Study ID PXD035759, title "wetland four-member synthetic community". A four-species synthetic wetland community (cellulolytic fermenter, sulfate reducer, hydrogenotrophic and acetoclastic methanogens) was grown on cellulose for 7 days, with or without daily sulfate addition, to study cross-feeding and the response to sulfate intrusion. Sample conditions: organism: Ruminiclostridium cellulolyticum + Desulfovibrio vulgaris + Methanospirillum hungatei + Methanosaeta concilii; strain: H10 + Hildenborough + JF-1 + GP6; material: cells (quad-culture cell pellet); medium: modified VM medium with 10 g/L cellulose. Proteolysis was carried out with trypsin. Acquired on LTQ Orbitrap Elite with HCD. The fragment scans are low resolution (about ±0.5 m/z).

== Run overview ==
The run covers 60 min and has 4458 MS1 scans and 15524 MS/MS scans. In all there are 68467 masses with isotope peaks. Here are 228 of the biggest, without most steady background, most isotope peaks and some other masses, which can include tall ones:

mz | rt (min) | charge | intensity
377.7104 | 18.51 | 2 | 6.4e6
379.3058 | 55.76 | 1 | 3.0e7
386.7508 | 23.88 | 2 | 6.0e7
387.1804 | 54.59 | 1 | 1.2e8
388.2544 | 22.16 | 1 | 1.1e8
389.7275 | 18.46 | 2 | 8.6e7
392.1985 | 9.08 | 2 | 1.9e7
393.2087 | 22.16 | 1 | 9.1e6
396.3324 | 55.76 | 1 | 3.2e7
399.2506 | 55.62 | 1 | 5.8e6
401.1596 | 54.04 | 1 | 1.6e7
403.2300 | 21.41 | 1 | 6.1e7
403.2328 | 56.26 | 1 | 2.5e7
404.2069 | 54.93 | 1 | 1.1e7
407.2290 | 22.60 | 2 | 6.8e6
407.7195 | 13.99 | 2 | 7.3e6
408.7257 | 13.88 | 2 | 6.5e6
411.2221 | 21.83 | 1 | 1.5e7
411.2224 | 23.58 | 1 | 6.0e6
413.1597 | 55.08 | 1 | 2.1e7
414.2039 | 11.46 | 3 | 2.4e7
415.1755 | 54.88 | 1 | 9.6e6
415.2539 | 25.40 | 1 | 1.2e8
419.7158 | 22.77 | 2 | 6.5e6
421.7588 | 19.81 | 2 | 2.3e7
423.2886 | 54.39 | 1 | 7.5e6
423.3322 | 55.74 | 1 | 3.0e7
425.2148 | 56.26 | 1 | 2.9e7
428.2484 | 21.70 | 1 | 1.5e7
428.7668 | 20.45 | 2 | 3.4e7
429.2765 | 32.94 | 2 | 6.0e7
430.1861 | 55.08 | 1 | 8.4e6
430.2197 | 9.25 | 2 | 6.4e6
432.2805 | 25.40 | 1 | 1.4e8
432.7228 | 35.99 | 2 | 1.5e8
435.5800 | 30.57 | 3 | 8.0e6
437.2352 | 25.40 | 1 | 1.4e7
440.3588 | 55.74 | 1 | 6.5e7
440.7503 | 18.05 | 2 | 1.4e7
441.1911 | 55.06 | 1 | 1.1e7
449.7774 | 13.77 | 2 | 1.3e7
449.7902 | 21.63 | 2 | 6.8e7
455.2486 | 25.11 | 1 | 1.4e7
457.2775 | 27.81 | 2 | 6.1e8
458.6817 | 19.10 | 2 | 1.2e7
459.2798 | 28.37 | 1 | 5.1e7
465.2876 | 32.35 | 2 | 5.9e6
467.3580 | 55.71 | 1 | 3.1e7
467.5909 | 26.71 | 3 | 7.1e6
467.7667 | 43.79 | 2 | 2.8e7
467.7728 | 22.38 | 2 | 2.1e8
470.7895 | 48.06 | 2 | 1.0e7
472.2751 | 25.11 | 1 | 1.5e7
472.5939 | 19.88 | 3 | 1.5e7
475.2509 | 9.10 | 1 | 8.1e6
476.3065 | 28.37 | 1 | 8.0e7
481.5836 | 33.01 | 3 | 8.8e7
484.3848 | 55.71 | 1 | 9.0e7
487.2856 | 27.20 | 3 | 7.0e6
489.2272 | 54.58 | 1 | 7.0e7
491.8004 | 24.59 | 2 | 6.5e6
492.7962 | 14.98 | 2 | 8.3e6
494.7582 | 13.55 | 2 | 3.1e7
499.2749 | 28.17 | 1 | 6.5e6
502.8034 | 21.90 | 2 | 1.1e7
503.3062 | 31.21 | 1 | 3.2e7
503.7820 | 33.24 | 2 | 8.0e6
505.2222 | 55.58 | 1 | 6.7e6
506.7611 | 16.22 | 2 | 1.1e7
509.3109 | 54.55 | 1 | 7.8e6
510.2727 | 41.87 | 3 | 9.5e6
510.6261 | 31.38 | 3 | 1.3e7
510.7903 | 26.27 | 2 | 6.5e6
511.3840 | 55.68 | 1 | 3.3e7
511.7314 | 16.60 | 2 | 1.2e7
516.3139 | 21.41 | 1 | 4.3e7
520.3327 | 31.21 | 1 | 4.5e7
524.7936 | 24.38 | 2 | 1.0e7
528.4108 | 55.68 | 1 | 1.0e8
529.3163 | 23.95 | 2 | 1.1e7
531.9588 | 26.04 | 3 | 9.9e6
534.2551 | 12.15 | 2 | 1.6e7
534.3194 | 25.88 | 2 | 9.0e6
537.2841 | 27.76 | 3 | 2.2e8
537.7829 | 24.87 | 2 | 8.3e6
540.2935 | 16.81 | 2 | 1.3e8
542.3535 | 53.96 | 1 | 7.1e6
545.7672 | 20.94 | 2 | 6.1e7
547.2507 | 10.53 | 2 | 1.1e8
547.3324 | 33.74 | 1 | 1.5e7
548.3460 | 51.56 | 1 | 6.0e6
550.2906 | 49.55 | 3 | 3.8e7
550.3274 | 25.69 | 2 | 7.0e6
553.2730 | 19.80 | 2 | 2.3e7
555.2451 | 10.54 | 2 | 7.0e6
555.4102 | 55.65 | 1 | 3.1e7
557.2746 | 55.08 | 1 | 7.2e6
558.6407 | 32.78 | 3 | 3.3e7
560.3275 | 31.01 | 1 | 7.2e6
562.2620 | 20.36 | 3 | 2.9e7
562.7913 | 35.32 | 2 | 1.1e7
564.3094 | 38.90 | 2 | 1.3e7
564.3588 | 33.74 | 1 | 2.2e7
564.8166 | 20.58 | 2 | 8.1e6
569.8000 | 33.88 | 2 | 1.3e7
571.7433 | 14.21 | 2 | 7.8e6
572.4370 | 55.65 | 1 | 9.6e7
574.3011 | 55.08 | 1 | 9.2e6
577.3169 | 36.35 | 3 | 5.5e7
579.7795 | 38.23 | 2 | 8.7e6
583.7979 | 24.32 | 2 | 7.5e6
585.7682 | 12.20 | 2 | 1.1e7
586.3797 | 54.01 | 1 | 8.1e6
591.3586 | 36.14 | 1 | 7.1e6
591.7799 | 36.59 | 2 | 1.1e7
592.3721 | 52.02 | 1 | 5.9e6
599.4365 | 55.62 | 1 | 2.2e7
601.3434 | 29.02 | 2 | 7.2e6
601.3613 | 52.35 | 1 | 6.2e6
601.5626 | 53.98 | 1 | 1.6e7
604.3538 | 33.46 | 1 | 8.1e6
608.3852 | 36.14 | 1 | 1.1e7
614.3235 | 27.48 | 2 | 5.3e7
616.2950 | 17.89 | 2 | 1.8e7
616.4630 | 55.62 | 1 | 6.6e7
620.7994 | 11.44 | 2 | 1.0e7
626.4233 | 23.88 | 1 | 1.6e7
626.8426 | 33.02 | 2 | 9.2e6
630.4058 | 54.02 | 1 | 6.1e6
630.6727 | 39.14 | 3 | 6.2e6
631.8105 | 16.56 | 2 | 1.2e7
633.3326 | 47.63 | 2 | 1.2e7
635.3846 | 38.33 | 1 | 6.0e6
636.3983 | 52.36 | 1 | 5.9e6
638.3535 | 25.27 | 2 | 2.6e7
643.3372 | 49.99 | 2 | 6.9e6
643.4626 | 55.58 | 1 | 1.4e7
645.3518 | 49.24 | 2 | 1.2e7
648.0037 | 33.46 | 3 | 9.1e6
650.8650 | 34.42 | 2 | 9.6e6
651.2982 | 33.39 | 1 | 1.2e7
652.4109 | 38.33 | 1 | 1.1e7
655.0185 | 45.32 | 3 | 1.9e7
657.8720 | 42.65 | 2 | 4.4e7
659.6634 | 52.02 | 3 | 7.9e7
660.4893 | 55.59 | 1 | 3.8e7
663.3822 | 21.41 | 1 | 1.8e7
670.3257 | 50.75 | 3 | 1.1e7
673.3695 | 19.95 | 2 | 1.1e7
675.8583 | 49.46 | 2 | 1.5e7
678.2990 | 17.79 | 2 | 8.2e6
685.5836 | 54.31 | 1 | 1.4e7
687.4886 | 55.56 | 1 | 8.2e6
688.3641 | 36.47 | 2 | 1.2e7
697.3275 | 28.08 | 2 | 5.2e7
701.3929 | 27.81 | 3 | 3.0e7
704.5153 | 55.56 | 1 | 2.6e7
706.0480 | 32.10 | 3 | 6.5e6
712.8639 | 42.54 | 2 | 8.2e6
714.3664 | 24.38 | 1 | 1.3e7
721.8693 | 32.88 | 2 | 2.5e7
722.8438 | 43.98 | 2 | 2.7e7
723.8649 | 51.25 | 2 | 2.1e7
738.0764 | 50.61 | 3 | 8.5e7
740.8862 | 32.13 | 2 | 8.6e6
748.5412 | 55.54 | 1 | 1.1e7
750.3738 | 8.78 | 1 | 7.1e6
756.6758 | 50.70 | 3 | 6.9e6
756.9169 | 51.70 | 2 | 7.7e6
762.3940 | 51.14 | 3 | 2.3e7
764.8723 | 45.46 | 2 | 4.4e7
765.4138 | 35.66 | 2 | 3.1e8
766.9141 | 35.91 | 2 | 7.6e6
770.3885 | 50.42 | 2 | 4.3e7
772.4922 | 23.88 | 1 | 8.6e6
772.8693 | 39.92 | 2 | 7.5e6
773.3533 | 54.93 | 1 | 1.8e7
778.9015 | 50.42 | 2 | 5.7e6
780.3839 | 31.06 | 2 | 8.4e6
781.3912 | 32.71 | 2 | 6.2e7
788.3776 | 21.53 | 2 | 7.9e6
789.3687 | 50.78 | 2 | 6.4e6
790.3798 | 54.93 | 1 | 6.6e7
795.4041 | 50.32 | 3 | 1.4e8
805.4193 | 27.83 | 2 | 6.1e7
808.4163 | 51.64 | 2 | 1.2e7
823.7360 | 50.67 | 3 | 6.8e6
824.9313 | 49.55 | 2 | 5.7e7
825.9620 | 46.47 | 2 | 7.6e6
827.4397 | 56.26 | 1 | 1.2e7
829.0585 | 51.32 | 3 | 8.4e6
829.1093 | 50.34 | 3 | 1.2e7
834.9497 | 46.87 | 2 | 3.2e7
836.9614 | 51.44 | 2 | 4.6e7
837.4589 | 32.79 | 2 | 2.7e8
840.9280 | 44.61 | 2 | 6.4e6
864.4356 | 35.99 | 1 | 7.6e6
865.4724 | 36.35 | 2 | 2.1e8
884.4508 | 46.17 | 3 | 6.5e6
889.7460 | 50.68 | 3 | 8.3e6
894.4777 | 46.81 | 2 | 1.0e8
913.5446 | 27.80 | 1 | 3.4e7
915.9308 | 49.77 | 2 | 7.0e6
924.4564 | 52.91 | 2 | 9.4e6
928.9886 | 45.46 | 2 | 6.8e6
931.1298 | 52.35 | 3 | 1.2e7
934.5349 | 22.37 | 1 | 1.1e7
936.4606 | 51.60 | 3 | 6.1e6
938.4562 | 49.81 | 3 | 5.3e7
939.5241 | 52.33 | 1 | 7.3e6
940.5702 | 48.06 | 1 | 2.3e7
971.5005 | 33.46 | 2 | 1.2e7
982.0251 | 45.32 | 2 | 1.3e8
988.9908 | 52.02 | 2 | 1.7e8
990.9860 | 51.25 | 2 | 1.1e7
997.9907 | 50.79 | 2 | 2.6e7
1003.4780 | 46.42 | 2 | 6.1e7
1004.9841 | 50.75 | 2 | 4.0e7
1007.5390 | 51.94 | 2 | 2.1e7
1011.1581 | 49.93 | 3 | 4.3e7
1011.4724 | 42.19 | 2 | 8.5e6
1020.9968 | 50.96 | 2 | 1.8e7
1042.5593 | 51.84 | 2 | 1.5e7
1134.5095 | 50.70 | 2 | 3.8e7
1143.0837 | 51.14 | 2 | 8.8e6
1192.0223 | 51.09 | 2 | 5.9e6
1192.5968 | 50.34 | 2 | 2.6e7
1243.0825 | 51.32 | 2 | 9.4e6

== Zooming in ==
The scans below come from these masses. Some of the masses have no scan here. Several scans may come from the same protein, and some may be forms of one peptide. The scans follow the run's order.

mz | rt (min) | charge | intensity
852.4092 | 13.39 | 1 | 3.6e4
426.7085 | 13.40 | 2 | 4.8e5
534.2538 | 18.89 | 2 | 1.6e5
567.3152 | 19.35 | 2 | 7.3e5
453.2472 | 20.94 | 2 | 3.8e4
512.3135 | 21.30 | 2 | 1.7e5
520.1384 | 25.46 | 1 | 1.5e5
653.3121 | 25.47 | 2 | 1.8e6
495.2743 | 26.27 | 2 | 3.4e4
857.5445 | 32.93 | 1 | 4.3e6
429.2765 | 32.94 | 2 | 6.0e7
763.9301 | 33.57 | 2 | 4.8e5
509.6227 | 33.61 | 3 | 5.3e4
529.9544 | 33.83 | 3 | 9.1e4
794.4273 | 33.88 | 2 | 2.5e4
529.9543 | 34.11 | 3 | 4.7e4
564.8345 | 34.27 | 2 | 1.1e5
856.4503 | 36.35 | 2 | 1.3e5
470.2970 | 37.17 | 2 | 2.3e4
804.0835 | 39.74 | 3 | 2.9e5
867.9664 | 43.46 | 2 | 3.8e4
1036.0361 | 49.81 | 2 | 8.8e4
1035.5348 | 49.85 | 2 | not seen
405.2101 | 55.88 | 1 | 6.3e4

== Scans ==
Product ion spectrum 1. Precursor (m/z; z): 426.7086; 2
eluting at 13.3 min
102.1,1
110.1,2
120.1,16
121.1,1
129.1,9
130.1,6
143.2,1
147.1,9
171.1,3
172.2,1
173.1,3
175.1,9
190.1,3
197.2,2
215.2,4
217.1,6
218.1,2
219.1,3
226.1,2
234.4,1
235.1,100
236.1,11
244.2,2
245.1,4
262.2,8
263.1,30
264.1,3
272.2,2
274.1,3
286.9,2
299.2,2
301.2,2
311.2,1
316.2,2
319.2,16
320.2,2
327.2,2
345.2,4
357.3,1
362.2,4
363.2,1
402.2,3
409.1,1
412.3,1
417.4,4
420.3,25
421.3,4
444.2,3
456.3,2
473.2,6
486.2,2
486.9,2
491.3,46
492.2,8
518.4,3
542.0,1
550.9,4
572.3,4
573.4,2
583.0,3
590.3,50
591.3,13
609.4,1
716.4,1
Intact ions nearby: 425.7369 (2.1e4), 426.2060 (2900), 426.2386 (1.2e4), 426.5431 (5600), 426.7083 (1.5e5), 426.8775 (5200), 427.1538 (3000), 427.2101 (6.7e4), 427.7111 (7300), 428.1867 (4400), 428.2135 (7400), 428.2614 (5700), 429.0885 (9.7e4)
Annotated peaks: 147.1 = y1; 262.2 = y2; 319.2 = y3; 420.3 = y4; 491.3 = y5; 590.3 = y6; 263.1 = b2; 362.2 = b3; 591.3 = b6; 129.1 = y1-H2O; 244.2 = y2-H2O; 402.2 = y4-H2O; 473.2 = y5-H2O; 572.3 = y6-H2O; 235.1 = a2; 120.1 = imm F; 421.3 = y4 13C; 492.2 = y5 13C
Matches: {"DFVATGDK": "near certain, 99%"}
From: Biotin carboxyl carrier protein of acetyl-CoA carboxylase (Ccel_0933, B8I8R6)

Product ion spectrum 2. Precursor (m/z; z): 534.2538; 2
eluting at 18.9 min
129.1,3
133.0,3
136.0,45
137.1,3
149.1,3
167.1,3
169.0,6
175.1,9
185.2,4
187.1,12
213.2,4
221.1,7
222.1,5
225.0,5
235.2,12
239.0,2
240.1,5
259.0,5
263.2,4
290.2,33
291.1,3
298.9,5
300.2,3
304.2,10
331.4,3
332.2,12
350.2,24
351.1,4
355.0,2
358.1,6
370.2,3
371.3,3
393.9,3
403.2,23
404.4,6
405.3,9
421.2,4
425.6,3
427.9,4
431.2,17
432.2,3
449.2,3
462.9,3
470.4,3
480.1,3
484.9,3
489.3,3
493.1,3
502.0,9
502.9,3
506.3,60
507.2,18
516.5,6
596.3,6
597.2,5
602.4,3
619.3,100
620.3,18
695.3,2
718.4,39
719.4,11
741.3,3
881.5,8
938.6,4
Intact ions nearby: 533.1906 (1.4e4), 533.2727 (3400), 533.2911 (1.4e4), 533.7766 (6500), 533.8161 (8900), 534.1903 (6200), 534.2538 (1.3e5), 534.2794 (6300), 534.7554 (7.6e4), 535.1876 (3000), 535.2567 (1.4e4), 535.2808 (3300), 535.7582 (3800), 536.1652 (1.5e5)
Annotated peaks: 175.1 = y1; 290.2 = y2; 405.3 = y3; 506.3 = y4; 619.3 = y5; 718.4 = y6; 881.5 = y7; 187.1 = b2; 350.2 = b3; 449.2 = b4; 489.3 = y4-NH3; 602.4 = y5-NH3; 169.0 = b2-H2O; 332.2 = b3-H2O; 431.2 = b4-H2O; 421.2 = a4; 136.0 = imm Y; 351.1 = b3 13C; 432.2 = b4-H2O 13C; 507.2 = y4 13C; 620.3 = y5 13C; 719.4 = y6 13C
Matches: {"EGYVITDDR": "near certain, 99%"}
From: Thioredoxin reductase (Ccel_1779, B8I2Y7)

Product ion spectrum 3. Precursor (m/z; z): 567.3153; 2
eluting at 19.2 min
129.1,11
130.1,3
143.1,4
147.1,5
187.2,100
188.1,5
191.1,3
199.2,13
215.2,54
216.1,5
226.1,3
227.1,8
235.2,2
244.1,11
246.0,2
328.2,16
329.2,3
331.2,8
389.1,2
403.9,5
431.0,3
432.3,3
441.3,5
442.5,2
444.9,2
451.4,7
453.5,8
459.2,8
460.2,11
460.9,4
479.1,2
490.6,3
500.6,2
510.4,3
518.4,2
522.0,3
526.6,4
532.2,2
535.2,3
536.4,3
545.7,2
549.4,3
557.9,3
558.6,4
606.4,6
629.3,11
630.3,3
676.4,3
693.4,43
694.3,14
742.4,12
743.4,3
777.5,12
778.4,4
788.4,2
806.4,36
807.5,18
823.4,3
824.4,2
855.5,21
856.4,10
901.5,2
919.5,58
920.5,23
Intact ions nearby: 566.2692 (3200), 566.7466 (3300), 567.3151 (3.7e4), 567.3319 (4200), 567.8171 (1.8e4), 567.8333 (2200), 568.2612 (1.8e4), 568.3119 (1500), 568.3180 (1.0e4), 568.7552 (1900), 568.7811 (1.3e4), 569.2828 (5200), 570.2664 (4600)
Annotated peaks: 147.1 = y1; 244.1 = y2; 331.2 = y3; 459.2 = y5; 606.4 = y6; 693.4 = y7; 806.4 = y8; 919.5 = y9; 460.2 = y9²⁺; 215.2 = b2; 328.2 = b3; 129.1 = y1-H2O; 227.1 = y2-NH3; 676.4 = y7-NH3; 788.4 = y8-H2O; 901.5 = y9-H2O; 510.4 = b5-H2O; 187.2 = a2; 694.3 = y7 13C; 807.5 = y8 13C; 920.5 = y9 13C
Matches: {"TIILSM(+15.99)GASPK": "near certain, 99%"}
From: Thioredoxin reductase (Ccel_1779, B8I2Y7)

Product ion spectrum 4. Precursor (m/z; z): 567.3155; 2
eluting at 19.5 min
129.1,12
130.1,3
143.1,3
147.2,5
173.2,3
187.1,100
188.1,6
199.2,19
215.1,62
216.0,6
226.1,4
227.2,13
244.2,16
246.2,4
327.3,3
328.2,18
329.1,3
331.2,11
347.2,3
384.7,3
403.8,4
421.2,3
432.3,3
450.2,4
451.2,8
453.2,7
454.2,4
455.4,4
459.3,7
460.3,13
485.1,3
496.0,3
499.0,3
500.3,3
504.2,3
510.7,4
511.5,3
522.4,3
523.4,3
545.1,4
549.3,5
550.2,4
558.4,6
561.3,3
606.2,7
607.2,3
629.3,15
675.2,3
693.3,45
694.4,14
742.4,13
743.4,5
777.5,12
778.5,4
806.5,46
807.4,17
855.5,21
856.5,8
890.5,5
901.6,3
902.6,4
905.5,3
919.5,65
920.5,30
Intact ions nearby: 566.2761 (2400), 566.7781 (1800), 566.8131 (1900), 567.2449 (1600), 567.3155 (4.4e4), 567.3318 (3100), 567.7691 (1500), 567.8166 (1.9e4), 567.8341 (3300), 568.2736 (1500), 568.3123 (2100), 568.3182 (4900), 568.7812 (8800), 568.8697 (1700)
The same precursor as scan 3 and at about the same time. Shared peaks include scan 3's y2, y3, y5, y6, y7, y8, y9 and y9²⁺.
Annotated peaks: 147.2 = y1; 244.2 = y2; 331.2 = y3; 459.3 = y5; 606.2 = y6; 693.3 = y7; 347.2 = y7²⁺; 806.5 = y8; 919.5 = y9; 460.3 = y9²⁺; 215.1 = b2; 328.2 = b3; 890.5 = b9; 129.1 = y1-H2O; 227.2 = y2-NH3; 901.6 = y9-H2O; 902.6 = y9-NH3; 451.2 = y9-H2O²⁺; 187.1 = a2; 558.4 = prec-H2O²⁺; 607.2 = y6 13C; 694.4 = y7 13C; 807.4 = y8 13C; 920.5 = y9 13C
Matches: {"TIILSM(+15.99)GASPK": "near certain, 99%"}
From: Thioredoxin reductase (Ccel_1779, B8I2Y7)

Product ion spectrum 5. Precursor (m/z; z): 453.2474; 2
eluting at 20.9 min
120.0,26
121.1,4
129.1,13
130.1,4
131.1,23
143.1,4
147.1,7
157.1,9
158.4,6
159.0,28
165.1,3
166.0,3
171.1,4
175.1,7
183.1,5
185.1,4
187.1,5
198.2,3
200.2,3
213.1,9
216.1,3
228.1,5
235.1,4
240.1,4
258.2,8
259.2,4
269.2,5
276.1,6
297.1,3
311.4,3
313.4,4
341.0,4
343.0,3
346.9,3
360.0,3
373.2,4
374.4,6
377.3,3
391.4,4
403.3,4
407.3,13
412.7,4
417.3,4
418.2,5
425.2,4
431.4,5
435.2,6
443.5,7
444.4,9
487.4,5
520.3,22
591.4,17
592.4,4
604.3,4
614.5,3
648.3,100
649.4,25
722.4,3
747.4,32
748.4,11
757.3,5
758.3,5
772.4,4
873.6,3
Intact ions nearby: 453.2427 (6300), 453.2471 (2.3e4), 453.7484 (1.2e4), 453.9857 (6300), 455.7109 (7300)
Annotated peaks: 175.1 = y1; 276.1 = y2; 407.3 = y3; 520.3 = y4; 591.4 = y5; 648.3 = y6; 747.4 = y7; 159.0 = b2; 157.1 = y1-H2O; 240.1 = b3-H2O; 297.1 = b4-H2O; 131.1 = a2; 444.4 = prec-H2O²⁺; 592.4 = y5 13C; 649.4 = y6 13C; 748.4 = y7 13C
Matches: {"SAVGALMTR": "near certain, 99%"}
From: Glycerol-3-phosphate dehydrogenase [NAD(P)+] (gpsA, B8I440)

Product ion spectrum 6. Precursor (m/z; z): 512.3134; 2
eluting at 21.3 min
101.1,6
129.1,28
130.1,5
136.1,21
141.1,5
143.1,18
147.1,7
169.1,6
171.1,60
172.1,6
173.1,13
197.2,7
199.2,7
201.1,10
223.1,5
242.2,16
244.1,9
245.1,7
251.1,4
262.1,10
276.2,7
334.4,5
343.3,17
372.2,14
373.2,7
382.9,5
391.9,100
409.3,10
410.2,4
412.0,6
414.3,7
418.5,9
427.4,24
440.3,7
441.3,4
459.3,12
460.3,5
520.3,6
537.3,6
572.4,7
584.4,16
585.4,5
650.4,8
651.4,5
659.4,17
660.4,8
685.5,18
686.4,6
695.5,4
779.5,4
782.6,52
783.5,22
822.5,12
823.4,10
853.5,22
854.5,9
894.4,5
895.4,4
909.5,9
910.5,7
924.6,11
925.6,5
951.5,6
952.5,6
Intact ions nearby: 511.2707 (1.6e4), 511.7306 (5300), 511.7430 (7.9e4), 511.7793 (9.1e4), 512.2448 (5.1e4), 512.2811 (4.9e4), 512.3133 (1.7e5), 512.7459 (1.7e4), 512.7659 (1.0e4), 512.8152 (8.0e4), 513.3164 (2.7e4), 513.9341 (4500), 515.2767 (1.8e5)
Annotated peaks: 147.1 = y1; 343.3 = y3; 414.3 = y4; 584.4 = y6; 685.5 = y7; 782.6 = y8; 391.9 = y8²⁺; 853.5 = y9; 427.4 = y9²⁺; 924.6 = y10; 171.1 = b2; 242.2 = b3; 440.3 = b5; 129.1 = y1-H2O; 418.5 = y9-H2O²⁺; 143.1 = a2; 585.4 = y6 13C; 686.4 = y7 13C; 783.5 = y8 13C; 854.5 = y9 13C; 925.6 = y10 13C
Matches: {"VAAPTGLAPVK": "near certain, 99%"}
From: Tox-SHH domain-containing protein (Ccel_2400, B8I5J4)

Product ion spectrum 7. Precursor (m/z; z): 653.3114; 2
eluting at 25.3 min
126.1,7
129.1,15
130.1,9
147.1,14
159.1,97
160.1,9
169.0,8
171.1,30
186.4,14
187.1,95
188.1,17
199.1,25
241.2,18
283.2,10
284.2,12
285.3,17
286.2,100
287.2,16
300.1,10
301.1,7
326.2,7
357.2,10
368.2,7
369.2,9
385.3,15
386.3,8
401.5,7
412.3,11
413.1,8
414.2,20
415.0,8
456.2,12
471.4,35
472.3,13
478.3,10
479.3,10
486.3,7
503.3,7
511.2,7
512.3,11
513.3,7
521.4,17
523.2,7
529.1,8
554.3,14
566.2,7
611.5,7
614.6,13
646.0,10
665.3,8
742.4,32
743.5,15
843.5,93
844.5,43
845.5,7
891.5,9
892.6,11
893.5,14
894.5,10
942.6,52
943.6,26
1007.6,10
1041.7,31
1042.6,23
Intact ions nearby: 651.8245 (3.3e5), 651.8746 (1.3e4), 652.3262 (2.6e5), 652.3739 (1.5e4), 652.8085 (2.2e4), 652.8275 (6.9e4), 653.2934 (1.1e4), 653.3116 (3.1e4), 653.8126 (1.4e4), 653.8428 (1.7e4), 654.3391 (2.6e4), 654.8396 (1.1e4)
Annotated peaks: 147.1 = y1; 478.3 = y4; 892.6 = y8; 503.3 = y9²⁺; 187.1 = b2; 414.2 = b4; 529.1 = b5; 129.1 = y1-H2O; 169.0 = b2-H2O; 283.2 = b3-H2O; 284.2 = b3-NH3; 511.2 = b5-H2O; 512.3 = b5-NH3; 159.1 = a2
Matches: {"EGNLDLSVTDDK": "near certain, 99%"}
From: Uncharacterized protein (Ccel_1920, B8I3C5)

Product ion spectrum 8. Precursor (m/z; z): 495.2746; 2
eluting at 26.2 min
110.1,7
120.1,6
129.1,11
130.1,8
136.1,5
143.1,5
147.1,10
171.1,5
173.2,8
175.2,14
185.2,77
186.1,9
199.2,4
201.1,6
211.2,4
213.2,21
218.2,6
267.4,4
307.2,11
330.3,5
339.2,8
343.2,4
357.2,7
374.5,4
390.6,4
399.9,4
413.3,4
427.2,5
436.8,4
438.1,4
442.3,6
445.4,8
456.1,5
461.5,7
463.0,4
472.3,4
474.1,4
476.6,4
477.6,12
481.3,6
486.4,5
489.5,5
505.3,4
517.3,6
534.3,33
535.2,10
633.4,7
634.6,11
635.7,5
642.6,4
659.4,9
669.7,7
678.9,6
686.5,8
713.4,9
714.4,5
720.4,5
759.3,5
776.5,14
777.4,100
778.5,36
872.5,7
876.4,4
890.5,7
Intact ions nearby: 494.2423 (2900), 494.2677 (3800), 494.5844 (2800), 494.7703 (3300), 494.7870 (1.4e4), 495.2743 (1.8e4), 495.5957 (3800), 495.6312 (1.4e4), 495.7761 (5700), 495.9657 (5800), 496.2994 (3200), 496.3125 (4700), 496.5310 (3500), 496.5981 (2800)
Annotated peaks: 175.2 = y1; 534.3 = y4; 633.4 = y5; 720.4 = y6; 777.4 = y7; 890.5 = y8; 213.2 = b2; 357.2 = b4; 517.3 = y4-NH3; 759.3 = y7-H2O; 872.5 = y8-H2O; 339.2 = b4-H2O; 185.2 = a2; 120.1 = imm F; 535.2 = y4 13C; 778.5 = y7 13C
Matches: {"VIGSVPFDR": "near certain, 99%"}
From: Carbon monoxide dehydrogenase accessory protein (cooC, F4BYH6, Methanothrix soehngenii)

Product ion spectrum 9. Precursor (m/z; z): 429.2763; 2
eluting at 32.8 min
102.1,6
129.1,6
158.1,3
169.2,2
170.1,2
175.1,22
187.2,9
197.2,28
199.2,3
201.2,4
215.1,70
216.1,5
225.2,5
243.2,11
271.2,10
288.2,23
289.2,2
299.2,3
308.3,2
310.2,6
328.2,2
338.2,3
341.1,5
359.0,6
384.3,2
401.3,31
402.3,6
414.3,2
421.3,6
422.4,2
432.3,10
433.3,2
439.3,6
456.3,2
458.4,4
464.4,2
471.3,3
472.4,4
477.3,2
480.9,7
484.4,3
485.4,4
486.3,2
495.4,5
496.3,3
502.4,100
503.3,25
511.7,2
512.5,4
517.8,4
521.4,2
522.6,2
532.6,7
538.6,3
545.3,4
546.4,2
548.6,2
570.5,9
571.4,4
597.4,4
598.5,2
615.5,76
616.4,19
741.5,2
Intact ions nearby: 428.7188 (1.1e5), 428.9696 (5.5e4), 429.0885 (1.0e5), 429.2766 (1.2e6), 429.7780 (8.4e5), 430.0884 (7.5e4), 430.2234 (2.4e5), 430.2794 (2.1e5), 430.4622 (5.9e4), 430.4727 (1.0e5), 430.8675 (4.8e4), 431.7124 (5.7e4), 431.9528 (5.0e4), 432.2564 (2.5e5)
Annotated peaks: 175.1 = y1; 288.2 = y2; 401.3 = y3; 502.4 = y4; 615.5 = y5; 243.2 = b2; 570.5 = b5; 158.1 = y1-NH3; 271.2 = y2-NH3; 384.3 = y3-NH3; 484.4 = y4-H2O; 485.4 = y4-NH3; 597.4 = y5-H2O; 225.2 = b2-H2O; 338.2 = b3-H2O; 439.3 = b4-H2O; 102.1 = a1; 215.1 = a2; 328.2 = a3; 402.3 = y3 13C; 503.3 = y4 13C; 571.4 = b5 13C; 616.4 = y5 13C
Matches: {"EIITILR": "very likely, 95%"}
From: Small ribosomal subunit protein uS10 (rpsJ, B8I7X8)

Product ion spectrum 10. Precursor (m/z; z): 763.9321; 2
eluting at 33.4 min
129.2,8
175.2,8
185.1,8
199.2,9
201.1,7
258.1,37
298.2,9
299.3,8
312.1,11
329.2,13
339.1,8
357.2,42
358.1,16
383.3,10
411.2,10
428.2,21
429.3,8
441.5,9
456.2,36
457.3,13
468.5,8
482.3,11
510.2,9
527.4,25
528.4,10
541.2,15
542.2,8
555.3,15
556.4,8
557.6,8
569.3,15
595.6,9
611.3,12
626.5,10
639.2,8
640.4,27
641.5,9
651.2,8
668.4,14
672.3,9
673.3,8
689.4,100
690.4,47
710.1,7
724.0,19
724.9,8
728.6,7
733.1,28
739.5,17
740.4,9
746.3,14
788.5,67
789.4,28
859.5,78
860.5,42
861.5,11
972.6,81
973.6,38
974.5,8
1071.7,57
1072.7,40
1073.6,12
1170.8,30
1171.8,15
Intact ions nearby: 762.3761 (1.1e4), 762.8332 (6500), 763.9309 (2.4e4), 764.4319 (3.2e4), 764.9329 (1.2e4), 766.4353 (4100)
Annotated peaks: 175.2 = y1; 689.4 = y6; 788.5 = y7; 859.5 = y8; 972.6 = y9; 1071.7 = y10; 1170.8 = y11; 129.2 = b2; 258.1 = b3; 357.2 = b4; 456.2 = b5; 555.3 = b6; 668.4 = b7; 739.5 = b8; 672.3 = y6-NH3; 329.2 = a4; 428.2 = a5; 527.4 = a6; 640.4 = a7; 457.3 = b5 13C; 690.4 = y6 13C; 740.4 = b8 13C; 789.4 = y7 13C; 860.5 = y8 13C; 973.6 = y9 13C; 1072.7 = y10 13C; 1171.8 = y11 13C
Matches: {"GAEVVVLAVPSQTTR": "near certain, 99%"}
From: Glycerol-3-phosphate dehydrogenase [NAD(P)+] (gpsA, B8I440)

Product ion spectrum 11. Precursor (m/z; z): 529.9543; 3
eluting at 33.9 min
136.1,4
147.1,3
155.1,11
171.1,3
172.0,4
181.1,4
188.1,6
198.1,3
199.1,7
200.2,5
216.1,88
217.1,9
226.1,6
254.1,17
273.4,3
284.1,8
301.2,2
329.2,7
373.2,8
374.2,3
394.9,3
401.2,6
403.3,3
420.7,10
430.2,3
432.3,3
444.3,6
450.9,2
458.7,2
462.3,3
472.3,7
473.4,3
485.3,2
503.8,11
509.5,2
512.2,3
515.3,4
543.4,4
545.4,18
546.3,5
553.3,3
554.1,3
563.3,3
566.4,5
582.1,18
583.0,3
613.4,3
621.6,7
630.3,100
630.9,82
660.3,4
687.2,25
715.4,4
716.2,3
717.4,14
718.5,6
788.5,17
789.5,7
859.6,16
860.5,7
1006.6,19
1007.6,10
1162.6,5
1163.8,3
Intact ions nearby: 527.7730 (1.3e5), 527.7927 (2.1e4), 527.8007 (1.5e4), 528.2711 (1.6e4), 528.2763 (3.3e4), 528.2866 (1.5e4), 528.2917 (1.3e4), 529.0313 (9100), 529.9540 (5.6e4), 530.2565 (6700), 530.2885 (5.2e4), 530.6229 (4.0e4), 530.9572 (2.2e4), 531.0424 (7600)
Annotated peaks: 147.1 = y1; 432.3 = y3; 545.4 = y4; 717.4 = y6; 788.5 = y7; 394.9 = y7²⁺; 859.6 = y8; 430.2 = y8²⁺; 1006.6 = y9; 503.8 = y9²⁺; 553.3 = y10²⁺; 1162.6 = y11; 582.1 = y11²⁺; 630.3 = y12²⁺; 420.7 = y12³⁺; 687.2 = y13²⁺; 216.1 = b2; 329.2 = b3; 198.1 = b2-H2O; 199.1 = b2-NH3; 188.1 = a2; 301.2 = a3; 546.3 = y4 13C; 718.5 = y6 13C; 789.5 = y7 13C; 860.5 = y8 13C; 1007.6 = y9 13C; 1163.8 = y11 13C
Matches: {"TNIPGVFAAGDLREK": "near certain, 99%"}
From: Thioredoxin reductase (Ccel_1779, B8I2Y7)

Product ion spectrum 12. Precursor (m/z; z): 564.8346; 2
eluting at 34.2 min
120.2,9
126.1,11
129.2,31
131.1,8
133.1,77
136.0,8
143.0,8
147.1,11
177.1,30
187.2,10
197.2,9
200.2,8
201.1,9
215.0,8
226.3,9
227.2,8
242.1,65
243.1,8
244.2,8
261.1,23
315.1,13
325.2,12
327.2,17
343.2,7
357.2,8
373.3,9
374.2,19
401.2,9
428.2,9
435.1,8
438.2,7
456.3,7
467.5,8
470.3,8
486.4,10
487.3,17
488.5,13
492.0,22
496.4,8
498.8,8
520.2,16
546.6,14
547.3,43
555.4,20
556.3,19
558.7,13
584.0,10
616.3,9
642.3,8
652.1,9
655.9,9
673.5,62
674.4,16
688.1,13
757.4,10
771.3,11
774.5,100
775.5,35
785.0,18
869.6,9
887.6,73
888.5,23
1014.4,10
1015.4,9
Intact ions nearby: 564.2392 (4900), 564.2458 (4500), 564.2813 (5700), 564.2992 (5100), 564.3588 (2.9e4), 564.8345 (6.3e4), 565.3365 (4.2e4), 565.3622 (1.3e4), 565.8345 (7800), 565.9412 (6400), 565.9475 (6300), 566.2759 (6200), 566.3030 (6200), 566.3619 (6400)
Annotated peaks: 147.1 = y1; 261.1 = y2; 374.2 = y3; 487.3 = y4; 616.3 = y5; 673.5 = y6; 774.5 = y7; 887.6 = y8; 242.1 = b3; 456.3 = b5; 642.3 = b7; 357.2 = y3-NH3; 470.3 = y4-NH3; 757.4 = y7-NH3; 438.2 = b5-H2O; 327.2 = a4; 129.2 = b2 or y1-H2O; 674.4 = y6 13C; 775.5 = y7 13C; 888.5 = y8 13C
Matches: {"AGILTGEILNK": "near certain, 99%"}
From: DNA primase (dnaG, B8I6N0)

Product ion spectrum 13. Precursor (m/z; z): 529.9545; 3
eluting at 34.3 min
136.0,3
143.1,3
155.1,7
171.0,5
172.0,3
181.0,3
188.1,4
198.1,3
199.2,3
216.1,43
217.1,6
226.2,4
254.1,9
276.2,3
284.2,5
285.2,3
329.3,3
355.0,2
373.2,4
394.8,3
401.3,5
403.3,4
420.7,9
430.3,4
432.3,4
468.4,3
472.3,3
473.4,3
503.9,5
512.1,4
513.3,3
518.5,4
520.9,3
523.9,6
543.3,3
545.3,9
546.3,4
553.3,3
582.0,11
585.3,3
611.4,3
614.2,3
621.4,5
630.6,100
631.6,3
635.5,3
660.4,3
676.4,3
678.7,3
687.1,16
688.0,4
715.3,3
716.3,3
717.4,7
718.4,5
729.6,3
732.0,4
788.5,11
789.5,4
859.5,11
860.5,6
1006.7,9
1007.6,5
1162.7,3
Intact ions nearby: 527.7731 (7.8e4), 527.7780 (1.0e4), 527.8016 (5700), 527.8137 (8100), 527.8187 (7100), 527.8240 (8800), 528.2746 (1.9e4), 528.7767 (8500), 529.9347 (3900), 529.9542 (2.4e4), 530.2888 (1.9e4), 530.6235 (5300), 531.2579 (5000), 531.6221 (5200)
Same precursor as scan 11 and at about the same time. Shared peaks include scan 11's y9, y9²⁺, y10²⁺, y11, y11²⁺, y12²⁺, y12³⁺ and y13²⁺.
Annotated peaks: 276.2 = y2; 432.3 = y3; 545.3 = y4; 660.4 = y5; 717.4 = y6; 788.5 = y7; 394.8 = y7²⁺; 859.5 = y8; 430.3 = y8²⁺; 1006.7 = y9; 503.9 = y9²⁺; 553.3 = y10²⁺; 1162.7 = y11; 582.0 = y11²⁺; 630.6 = y12²⁺; 420.7 = y12³⁺; 687.1 = y13²⁺; 216.1 = b2; 329.3 = b3; 198.1 = b2-H2O; 188.1 = a2; 546.3 = y4 13C; 789.5 = y7 13C; 860.5 = y8 13C; 1007.6 = y9 13C
Matches: {"TNIPGVFAAGDLREK": "near certain, 99%"}
From: Thioredoxin reductase (Ccel_1779, B8I2Y7)

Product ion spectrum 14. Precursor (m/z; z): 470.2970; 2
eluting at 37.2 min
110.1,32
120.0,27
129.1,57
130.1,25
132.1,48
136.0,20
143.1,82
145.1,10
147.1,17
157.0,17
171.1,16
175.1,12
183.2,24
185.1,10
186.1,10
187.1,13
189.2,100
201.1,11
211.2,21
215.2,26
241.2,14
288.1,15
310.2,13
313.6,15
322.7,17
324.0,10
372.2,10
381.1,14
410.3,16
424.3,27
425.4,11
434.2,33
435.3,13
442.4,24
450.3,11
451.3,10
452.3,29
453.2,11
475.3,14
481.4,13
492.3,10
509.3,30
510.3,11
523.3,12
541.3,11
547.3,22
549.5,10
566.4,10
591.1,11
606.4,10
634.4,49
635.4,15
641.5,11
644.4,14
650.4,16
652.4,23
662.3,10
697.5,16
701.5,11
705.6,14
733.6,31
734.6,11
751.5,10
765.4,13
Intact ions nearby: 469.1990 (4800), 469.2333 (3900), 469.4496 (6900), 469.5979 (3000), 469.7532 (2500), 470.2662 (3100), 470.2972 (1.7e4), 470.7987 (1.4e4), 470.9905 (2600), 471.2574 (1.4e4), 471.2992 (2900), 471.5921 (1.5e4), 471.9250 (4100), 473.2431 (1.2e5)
Annotated peaks: 132.1 = y1; 189.2 = y2; 288.1 = y3; 697.5 = y7; 442.4 = b4; 652.4 = b6; 751.5 = b7; 171.1 = y2-H2O; 634.4 = b6-H2O; 733.6 = b7-H2O; 215.2 = a2; 734.6 = b7-H2O 13C
Matches: {"EIKAPLVGI": "near certain, 99%"}
From: Biotin carboxyl carrier protein of acetyl-CoA carboxylase (Ccel_0933, B8I8R6)

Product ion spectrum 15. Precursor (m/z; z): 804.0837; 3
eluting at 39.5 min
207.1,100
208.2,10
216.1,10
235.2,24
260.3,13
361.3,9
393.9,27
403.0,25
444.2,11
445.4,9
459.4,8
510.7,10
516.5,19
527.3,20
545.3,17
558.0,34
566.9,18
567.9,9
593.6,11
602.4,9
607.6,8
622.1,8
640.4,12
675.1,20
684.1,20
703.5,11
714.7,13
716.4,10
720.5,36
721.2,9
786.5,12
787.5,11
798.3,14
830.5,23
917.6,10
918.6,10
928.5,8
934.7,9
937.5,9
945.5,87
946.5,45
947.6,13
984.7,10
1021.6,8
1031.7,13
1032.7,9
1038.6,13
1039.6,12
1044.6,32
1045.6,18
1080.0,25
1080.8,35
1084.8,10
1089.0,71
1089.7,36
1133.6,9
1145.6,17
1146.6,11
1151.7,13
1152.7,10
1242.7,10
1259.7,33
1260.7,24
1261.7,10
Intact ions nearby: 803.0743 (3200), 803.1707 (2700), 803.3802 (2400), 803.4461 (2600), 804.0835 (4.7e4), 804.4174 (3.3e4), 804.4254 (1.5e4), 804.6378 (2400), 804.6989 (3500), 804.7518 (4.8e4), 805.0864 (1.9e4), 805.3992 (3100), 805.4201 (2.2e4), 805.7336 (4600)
Annotated peaks: 260.3 = y2; 602.4 = y5; 716.4 = y6; 830.5 = y7; 945.5 = y8; 1044.6 = y9; 1145.6 = y10; 1259.7 = y11; 1089.0 = y19²⁺; 235.2 = b2; 937.5 = b8; 1038.6 = b9; 1151.7 = b10; 684.1 = b12²⁺; 928.5 = y8-NH3; 675.1 = b12-H2O²⁺; 207.1 = a2; 798.3 = prec-H2O³⁺; 946.5 = y8 13C; 1045.6 = y9 13C; 1146.6 = y10 13C; 1152.7 = b10 13C; 1260.7 = y11 13C
Matches: {"SFPVLHQQTINTVDNNNDLIK": "near certain, 99%"}
From: Sulfatase (Ccel_3382, B8I1N5)

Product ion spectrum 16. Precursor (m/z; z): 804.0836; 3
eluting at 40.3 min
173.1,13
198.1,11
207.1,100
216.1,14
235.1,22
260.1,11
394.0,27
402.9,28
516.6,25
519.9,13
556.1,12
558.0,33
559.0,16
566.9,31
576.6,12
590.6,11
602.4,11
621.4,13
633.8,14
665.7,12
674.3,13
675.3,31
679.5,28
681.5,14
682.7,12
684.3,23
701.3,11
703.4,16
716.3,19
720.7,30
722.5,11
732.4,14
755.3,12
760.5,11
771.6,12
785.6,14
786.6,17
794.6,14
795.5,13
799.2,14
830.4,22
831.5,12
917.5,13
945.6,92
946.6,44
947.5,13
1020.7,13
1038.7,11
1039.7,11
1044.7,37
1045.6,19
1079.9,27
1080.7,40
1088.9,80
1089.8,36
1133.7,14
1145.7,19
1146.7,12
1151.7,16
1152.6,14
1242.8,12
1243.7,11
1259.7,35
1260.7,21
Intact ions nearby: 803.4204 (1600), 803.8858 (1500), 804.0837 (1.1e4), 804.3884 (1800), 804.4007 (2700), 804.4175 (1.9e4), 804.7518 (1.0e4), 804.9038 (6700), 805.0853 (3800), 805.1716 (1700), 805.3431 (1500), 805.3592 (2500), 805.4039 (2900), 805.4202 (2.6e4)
Same precursor as scan 15. Shared peaks include that scan's y5, y6, y7, y8, y9, y10, y11 and y19²⁺.
Annotated peaks: 260.1 = y2; 602.4 = y5; 716.3 = y6; 830.4 = y7; 945.6 = y8; 1044.7 = y9; 1145.7 = y10; 1259.7 = y11; 1088.9 = y19²⁺; 235.1 = b2; 681.5 = b6; 1038.7 = b9; 519.9 = b9²⁺; 1151.7 = b10; 576.6 = b10²⁺; 633.8 = b11²⁺; 684.3 = b12²⁺; 1133.7 = b10-H2O; 207.1 = a2; 831.5 = y7 13C; 946.6 = y8 13C; 1045.6 = y9 13C; 1146.7 = y10 13C; 1152.6 = b10 13C; 1260.7 = y11 13C
Matches: {"SFPVLHQQTINTVDNNNDLIK": "near certain, 99%"}
From: Sulfatase (Ccel_3382, B8I1N5)

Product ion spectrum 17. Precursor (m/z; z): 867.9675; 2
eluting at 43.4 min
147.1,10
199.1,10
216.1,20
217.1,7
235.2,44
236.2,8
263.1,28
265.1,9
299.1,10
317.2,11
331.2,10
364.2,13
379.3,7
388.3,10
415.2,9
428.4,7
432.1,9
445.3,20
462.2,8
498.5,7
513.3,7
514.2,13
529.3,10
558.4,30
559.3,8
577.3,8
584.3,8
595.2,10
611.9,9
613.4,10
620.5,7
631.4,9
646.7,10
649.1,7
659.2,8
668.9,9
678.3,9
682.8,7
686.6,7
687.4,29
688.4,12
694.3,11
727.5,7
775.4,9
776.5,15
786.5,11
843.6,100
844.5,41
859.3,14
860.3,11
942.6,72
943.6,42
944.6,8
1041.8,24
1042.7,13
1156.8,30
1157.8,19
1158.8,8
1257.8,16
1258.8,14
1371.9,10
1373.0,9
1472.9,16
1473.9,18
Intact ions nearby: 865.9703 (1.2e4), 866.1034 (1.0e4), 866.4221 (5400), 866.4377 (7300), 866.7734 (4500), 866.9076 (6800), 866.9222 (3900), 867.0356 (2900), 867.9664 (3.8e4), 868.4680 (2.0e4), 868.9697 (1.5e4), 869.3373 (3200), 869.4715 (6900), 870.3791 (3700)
Annotated peaks: 147.1 = y1; 331.2 = y3; 388.3 = y4; 445.3 = y5; 558.4 = y6; 687.4 = y7; 786.5 = y8; 843.6 = y9; 942.6 = y10; 1041.8 = y11; 1156.8 = y12; 1257.8 = y13; 1371.9 = y14; 686.6 = y14²⁺; 1472.9 = y15; 263.1 = b2; 364.2 = b3; 694.3 = b6; 428.4 = y5-NH3; 620.5 = y13-H2O²⁺; 775.4 = b7-H2O; 776.5 = b7-NH3; 235.2 = a2; 859.3 = prec-H2O²⁺; 559.3 = y6 13C; 688.4 = y7 13C; 844.5 = y9 13C; 943.6 = y10 13C; 1042.7 = y11 13C; 1157.8 = y12 13C; 1258.8 = y13 13C; 1373.0 = y14 13C; 1473.9 = y15 13C
Matches: {"VYTNTDVVGVELGGALK": "near certain, 99%"}
From: Glycerol-3-phosphate dehydrogenase [NAD(P)+] (gpsA, B8I440)

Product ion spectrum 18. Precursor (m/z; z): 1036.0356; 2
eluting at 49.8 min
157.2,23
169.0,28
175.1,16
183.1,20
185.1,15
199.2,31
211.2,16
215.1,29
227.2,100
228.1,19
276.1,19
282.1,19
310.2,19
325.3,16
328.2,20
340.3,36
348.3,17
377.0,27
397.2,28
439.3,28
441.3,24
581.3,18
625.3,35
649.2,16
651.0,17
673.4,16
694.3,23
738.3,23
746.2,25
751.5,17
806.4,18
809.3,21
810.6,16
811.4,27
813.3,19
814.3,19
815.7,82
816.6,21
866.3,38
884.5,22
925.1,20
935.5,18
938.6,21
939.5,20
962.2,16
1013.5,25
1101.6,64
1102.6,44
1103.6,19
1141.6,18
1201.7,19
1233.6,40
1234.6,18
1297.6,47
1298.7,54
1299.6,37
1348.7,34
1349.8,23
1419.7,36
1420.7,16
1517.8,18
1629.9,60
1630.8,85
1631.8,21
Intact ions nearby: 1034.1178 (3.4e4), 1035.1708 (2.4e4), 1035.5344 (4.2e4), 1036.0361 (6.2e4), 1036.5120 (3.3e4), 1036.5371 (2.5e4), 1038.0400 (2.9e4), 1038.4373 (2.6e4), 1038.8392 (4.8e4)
Annotated peaks: 276.1 = y2; 439.3 = y3; 625.3 = y5; 813.3 = y7; 884.5 = y8; 1013.5 = y9; 1233.6 = y11; 1348.7 = y12; 1419.7 = y13; 1629.9 = y15; 815.7 = y15²⁺; 866.3 = y16²⁺; 227.2 = b2; 340.3 = b3; 441.3 = b4; 806.4 = y15-H2O²⁺; 199.2 = a2; 1234.6 = y11 13C; 1349.8 = y12 13C; 1420.7 = y13 13C
Matches: {"LLLTPLADGYEASTSVYEK via the M+1 peak": "near certain, 99%"}
From: alpha-D-xyloside xylohydrolase (Ccel_2455, B8I619)

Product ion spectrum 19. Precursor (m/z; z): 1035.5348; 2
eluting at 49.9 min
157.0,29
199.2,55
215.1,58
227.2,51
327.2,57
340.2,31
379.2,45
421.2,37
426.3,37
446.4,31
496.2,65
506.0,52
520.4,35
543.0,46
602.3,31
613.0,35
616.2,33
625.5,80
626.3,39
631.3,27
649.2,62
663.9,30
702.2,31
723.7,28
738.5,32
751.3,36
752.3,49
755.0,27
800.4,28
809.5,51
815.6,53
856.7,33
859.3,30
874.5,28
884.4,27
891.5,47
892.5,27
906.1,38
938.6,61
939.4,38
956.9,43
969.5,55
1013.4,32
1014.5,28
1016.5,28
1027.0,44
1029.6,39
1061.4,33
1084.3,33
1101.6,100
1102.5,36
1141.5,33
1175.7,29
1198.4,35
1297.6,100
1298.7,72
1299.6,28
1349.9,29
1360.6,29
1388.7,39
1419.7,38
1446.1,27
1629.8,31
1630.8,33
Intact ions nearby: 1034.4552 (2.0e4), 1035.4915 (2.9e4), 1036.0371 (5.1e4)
Annotated peaks: 625.5 = y5; 884.4 = y8; 1013.4 = y9; 1419.7 = y13; 1629.8 = y15; 815.6 = y15²⁺; 227.2 = b2; 340.2 = b3; 1446.1 = b14; 199.2 = a2; 1027.0 = prec-H2O²⁺; 1630.8 = y15 13C
Matches: {"LLLTPLADGYEASTSVYEK": "likely, 80%"}
From: alpha-D-xyloside xylohydrolase (Ccel_2455, B8I619), if the peptide is right

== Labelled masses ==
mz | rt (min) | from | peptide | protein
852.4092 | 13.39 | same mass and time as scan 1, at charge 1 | DFVATGDK | Biotin carboxyl carrier protein of acetyl-CoA carboxylase (B8I8R6)
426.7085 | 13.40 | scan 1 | DFVATGDK | Biotin carboxyl carrier protein of acetyl-CoA carboxylase (B8I8R6)
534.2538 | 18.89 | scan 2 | EGYVITDDR | Thioredoxin reductase (B8I2Y7)
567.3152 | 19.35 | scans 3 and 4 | TIILSM(+15.99)GASPK | Thioredoxin reductase (B8I2Y7)
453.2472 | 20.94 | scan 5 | SAVGALMTR | gpsA
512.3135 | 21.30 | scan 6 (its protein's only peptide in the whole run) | VAAPTGLAPVK | Tox-SHH domain-containing protein (B8I5J4) (rests on one peptide)
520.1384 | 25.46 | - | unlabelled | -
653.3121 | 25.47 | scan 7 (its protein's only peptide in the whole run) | EGNLDLSVTDDK | Uncharacterized protein (B8I3C5) (rests on one peptide)
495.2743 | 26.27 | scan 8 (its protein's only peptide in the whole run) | VIGSVPFDR | cooC (rests on one peptide)
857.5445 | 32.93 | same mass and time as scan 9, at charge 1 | EIITILR | rpsJ
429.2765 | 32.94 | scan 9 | EIITILR | rpsJ
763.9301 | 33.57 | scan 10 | GAEVVVLAVPSQTTR | gpsA
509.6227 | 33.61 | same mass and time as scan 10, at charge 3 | GAEVVVLAVPSQTTR | gpsA
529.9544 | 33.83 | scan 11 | TNIPGVFAAGDLREK | Thioredoxin reductase (B8I2Y7)
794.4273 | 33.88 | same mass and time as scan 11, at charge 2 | TNIPGVFAAGDLREK | Thioredoxin reductase (B8I2Y7)
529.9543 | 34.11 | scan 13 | TNIPGVFAAGDLREK | Thioredoxin reductase (B8I2Y7)
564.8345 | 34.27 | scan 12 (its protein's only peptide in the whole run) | AGILTGEILNK | dnaG (rests on one peptide)
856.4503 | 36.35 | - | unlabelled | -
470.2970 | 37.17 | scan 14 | EIKAPLVGI | Biotin carboxyl carrier protein of acetyl-CoA carboxylase (B8I8R6)
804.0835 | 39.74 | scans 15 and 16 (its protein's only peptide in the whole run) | SFPVLHQQTINTVDNNNDLIK | Sulfatase (B8I1N5) (rests on one peptide)
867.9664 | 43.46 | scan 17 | VYTNTDVVGVELGGALK | gpsA
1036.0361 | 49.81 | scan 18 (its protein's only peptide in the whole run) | LLLTPLADGYEASTSVYEK via the M+1 peak | alpha-D-xyloside xylohydrolase (B8I619) (rests on one peptide)
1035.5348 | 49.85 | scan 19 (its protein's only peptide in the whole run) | LLLTPLADGYEASTSVYEK (uncertain) | alpha-D-xyloside xylohydrolase (B8I619), if the peptide is right (rests on one peptide)
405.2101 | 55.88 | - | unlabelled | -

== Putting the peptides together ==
- Scans 1 and 14: 2 peptides of Biotin carboxyl carrier protein of acetyl-CoA carboxylase (Ccel_0933, B8I8R6). These scans cover residues 71-79 and 90-97 of its 145 residues.
- Scans 2, 3, 4, 11 and 13: 3 peptides of Thioredoxin reductase (Ccel_1779, B8I2Y7). These scans cover residues 103-113, 252-260 and 263-277 of its 308 residues.
- Scans 5, 10 and 17: 3 peptides of Glycerol-3-phosphate dehydrogenase [NAD(P)+] (gpsA, B8I440). These scans cover residues 72-86, 174-190 and 317-325 of its 331 residues.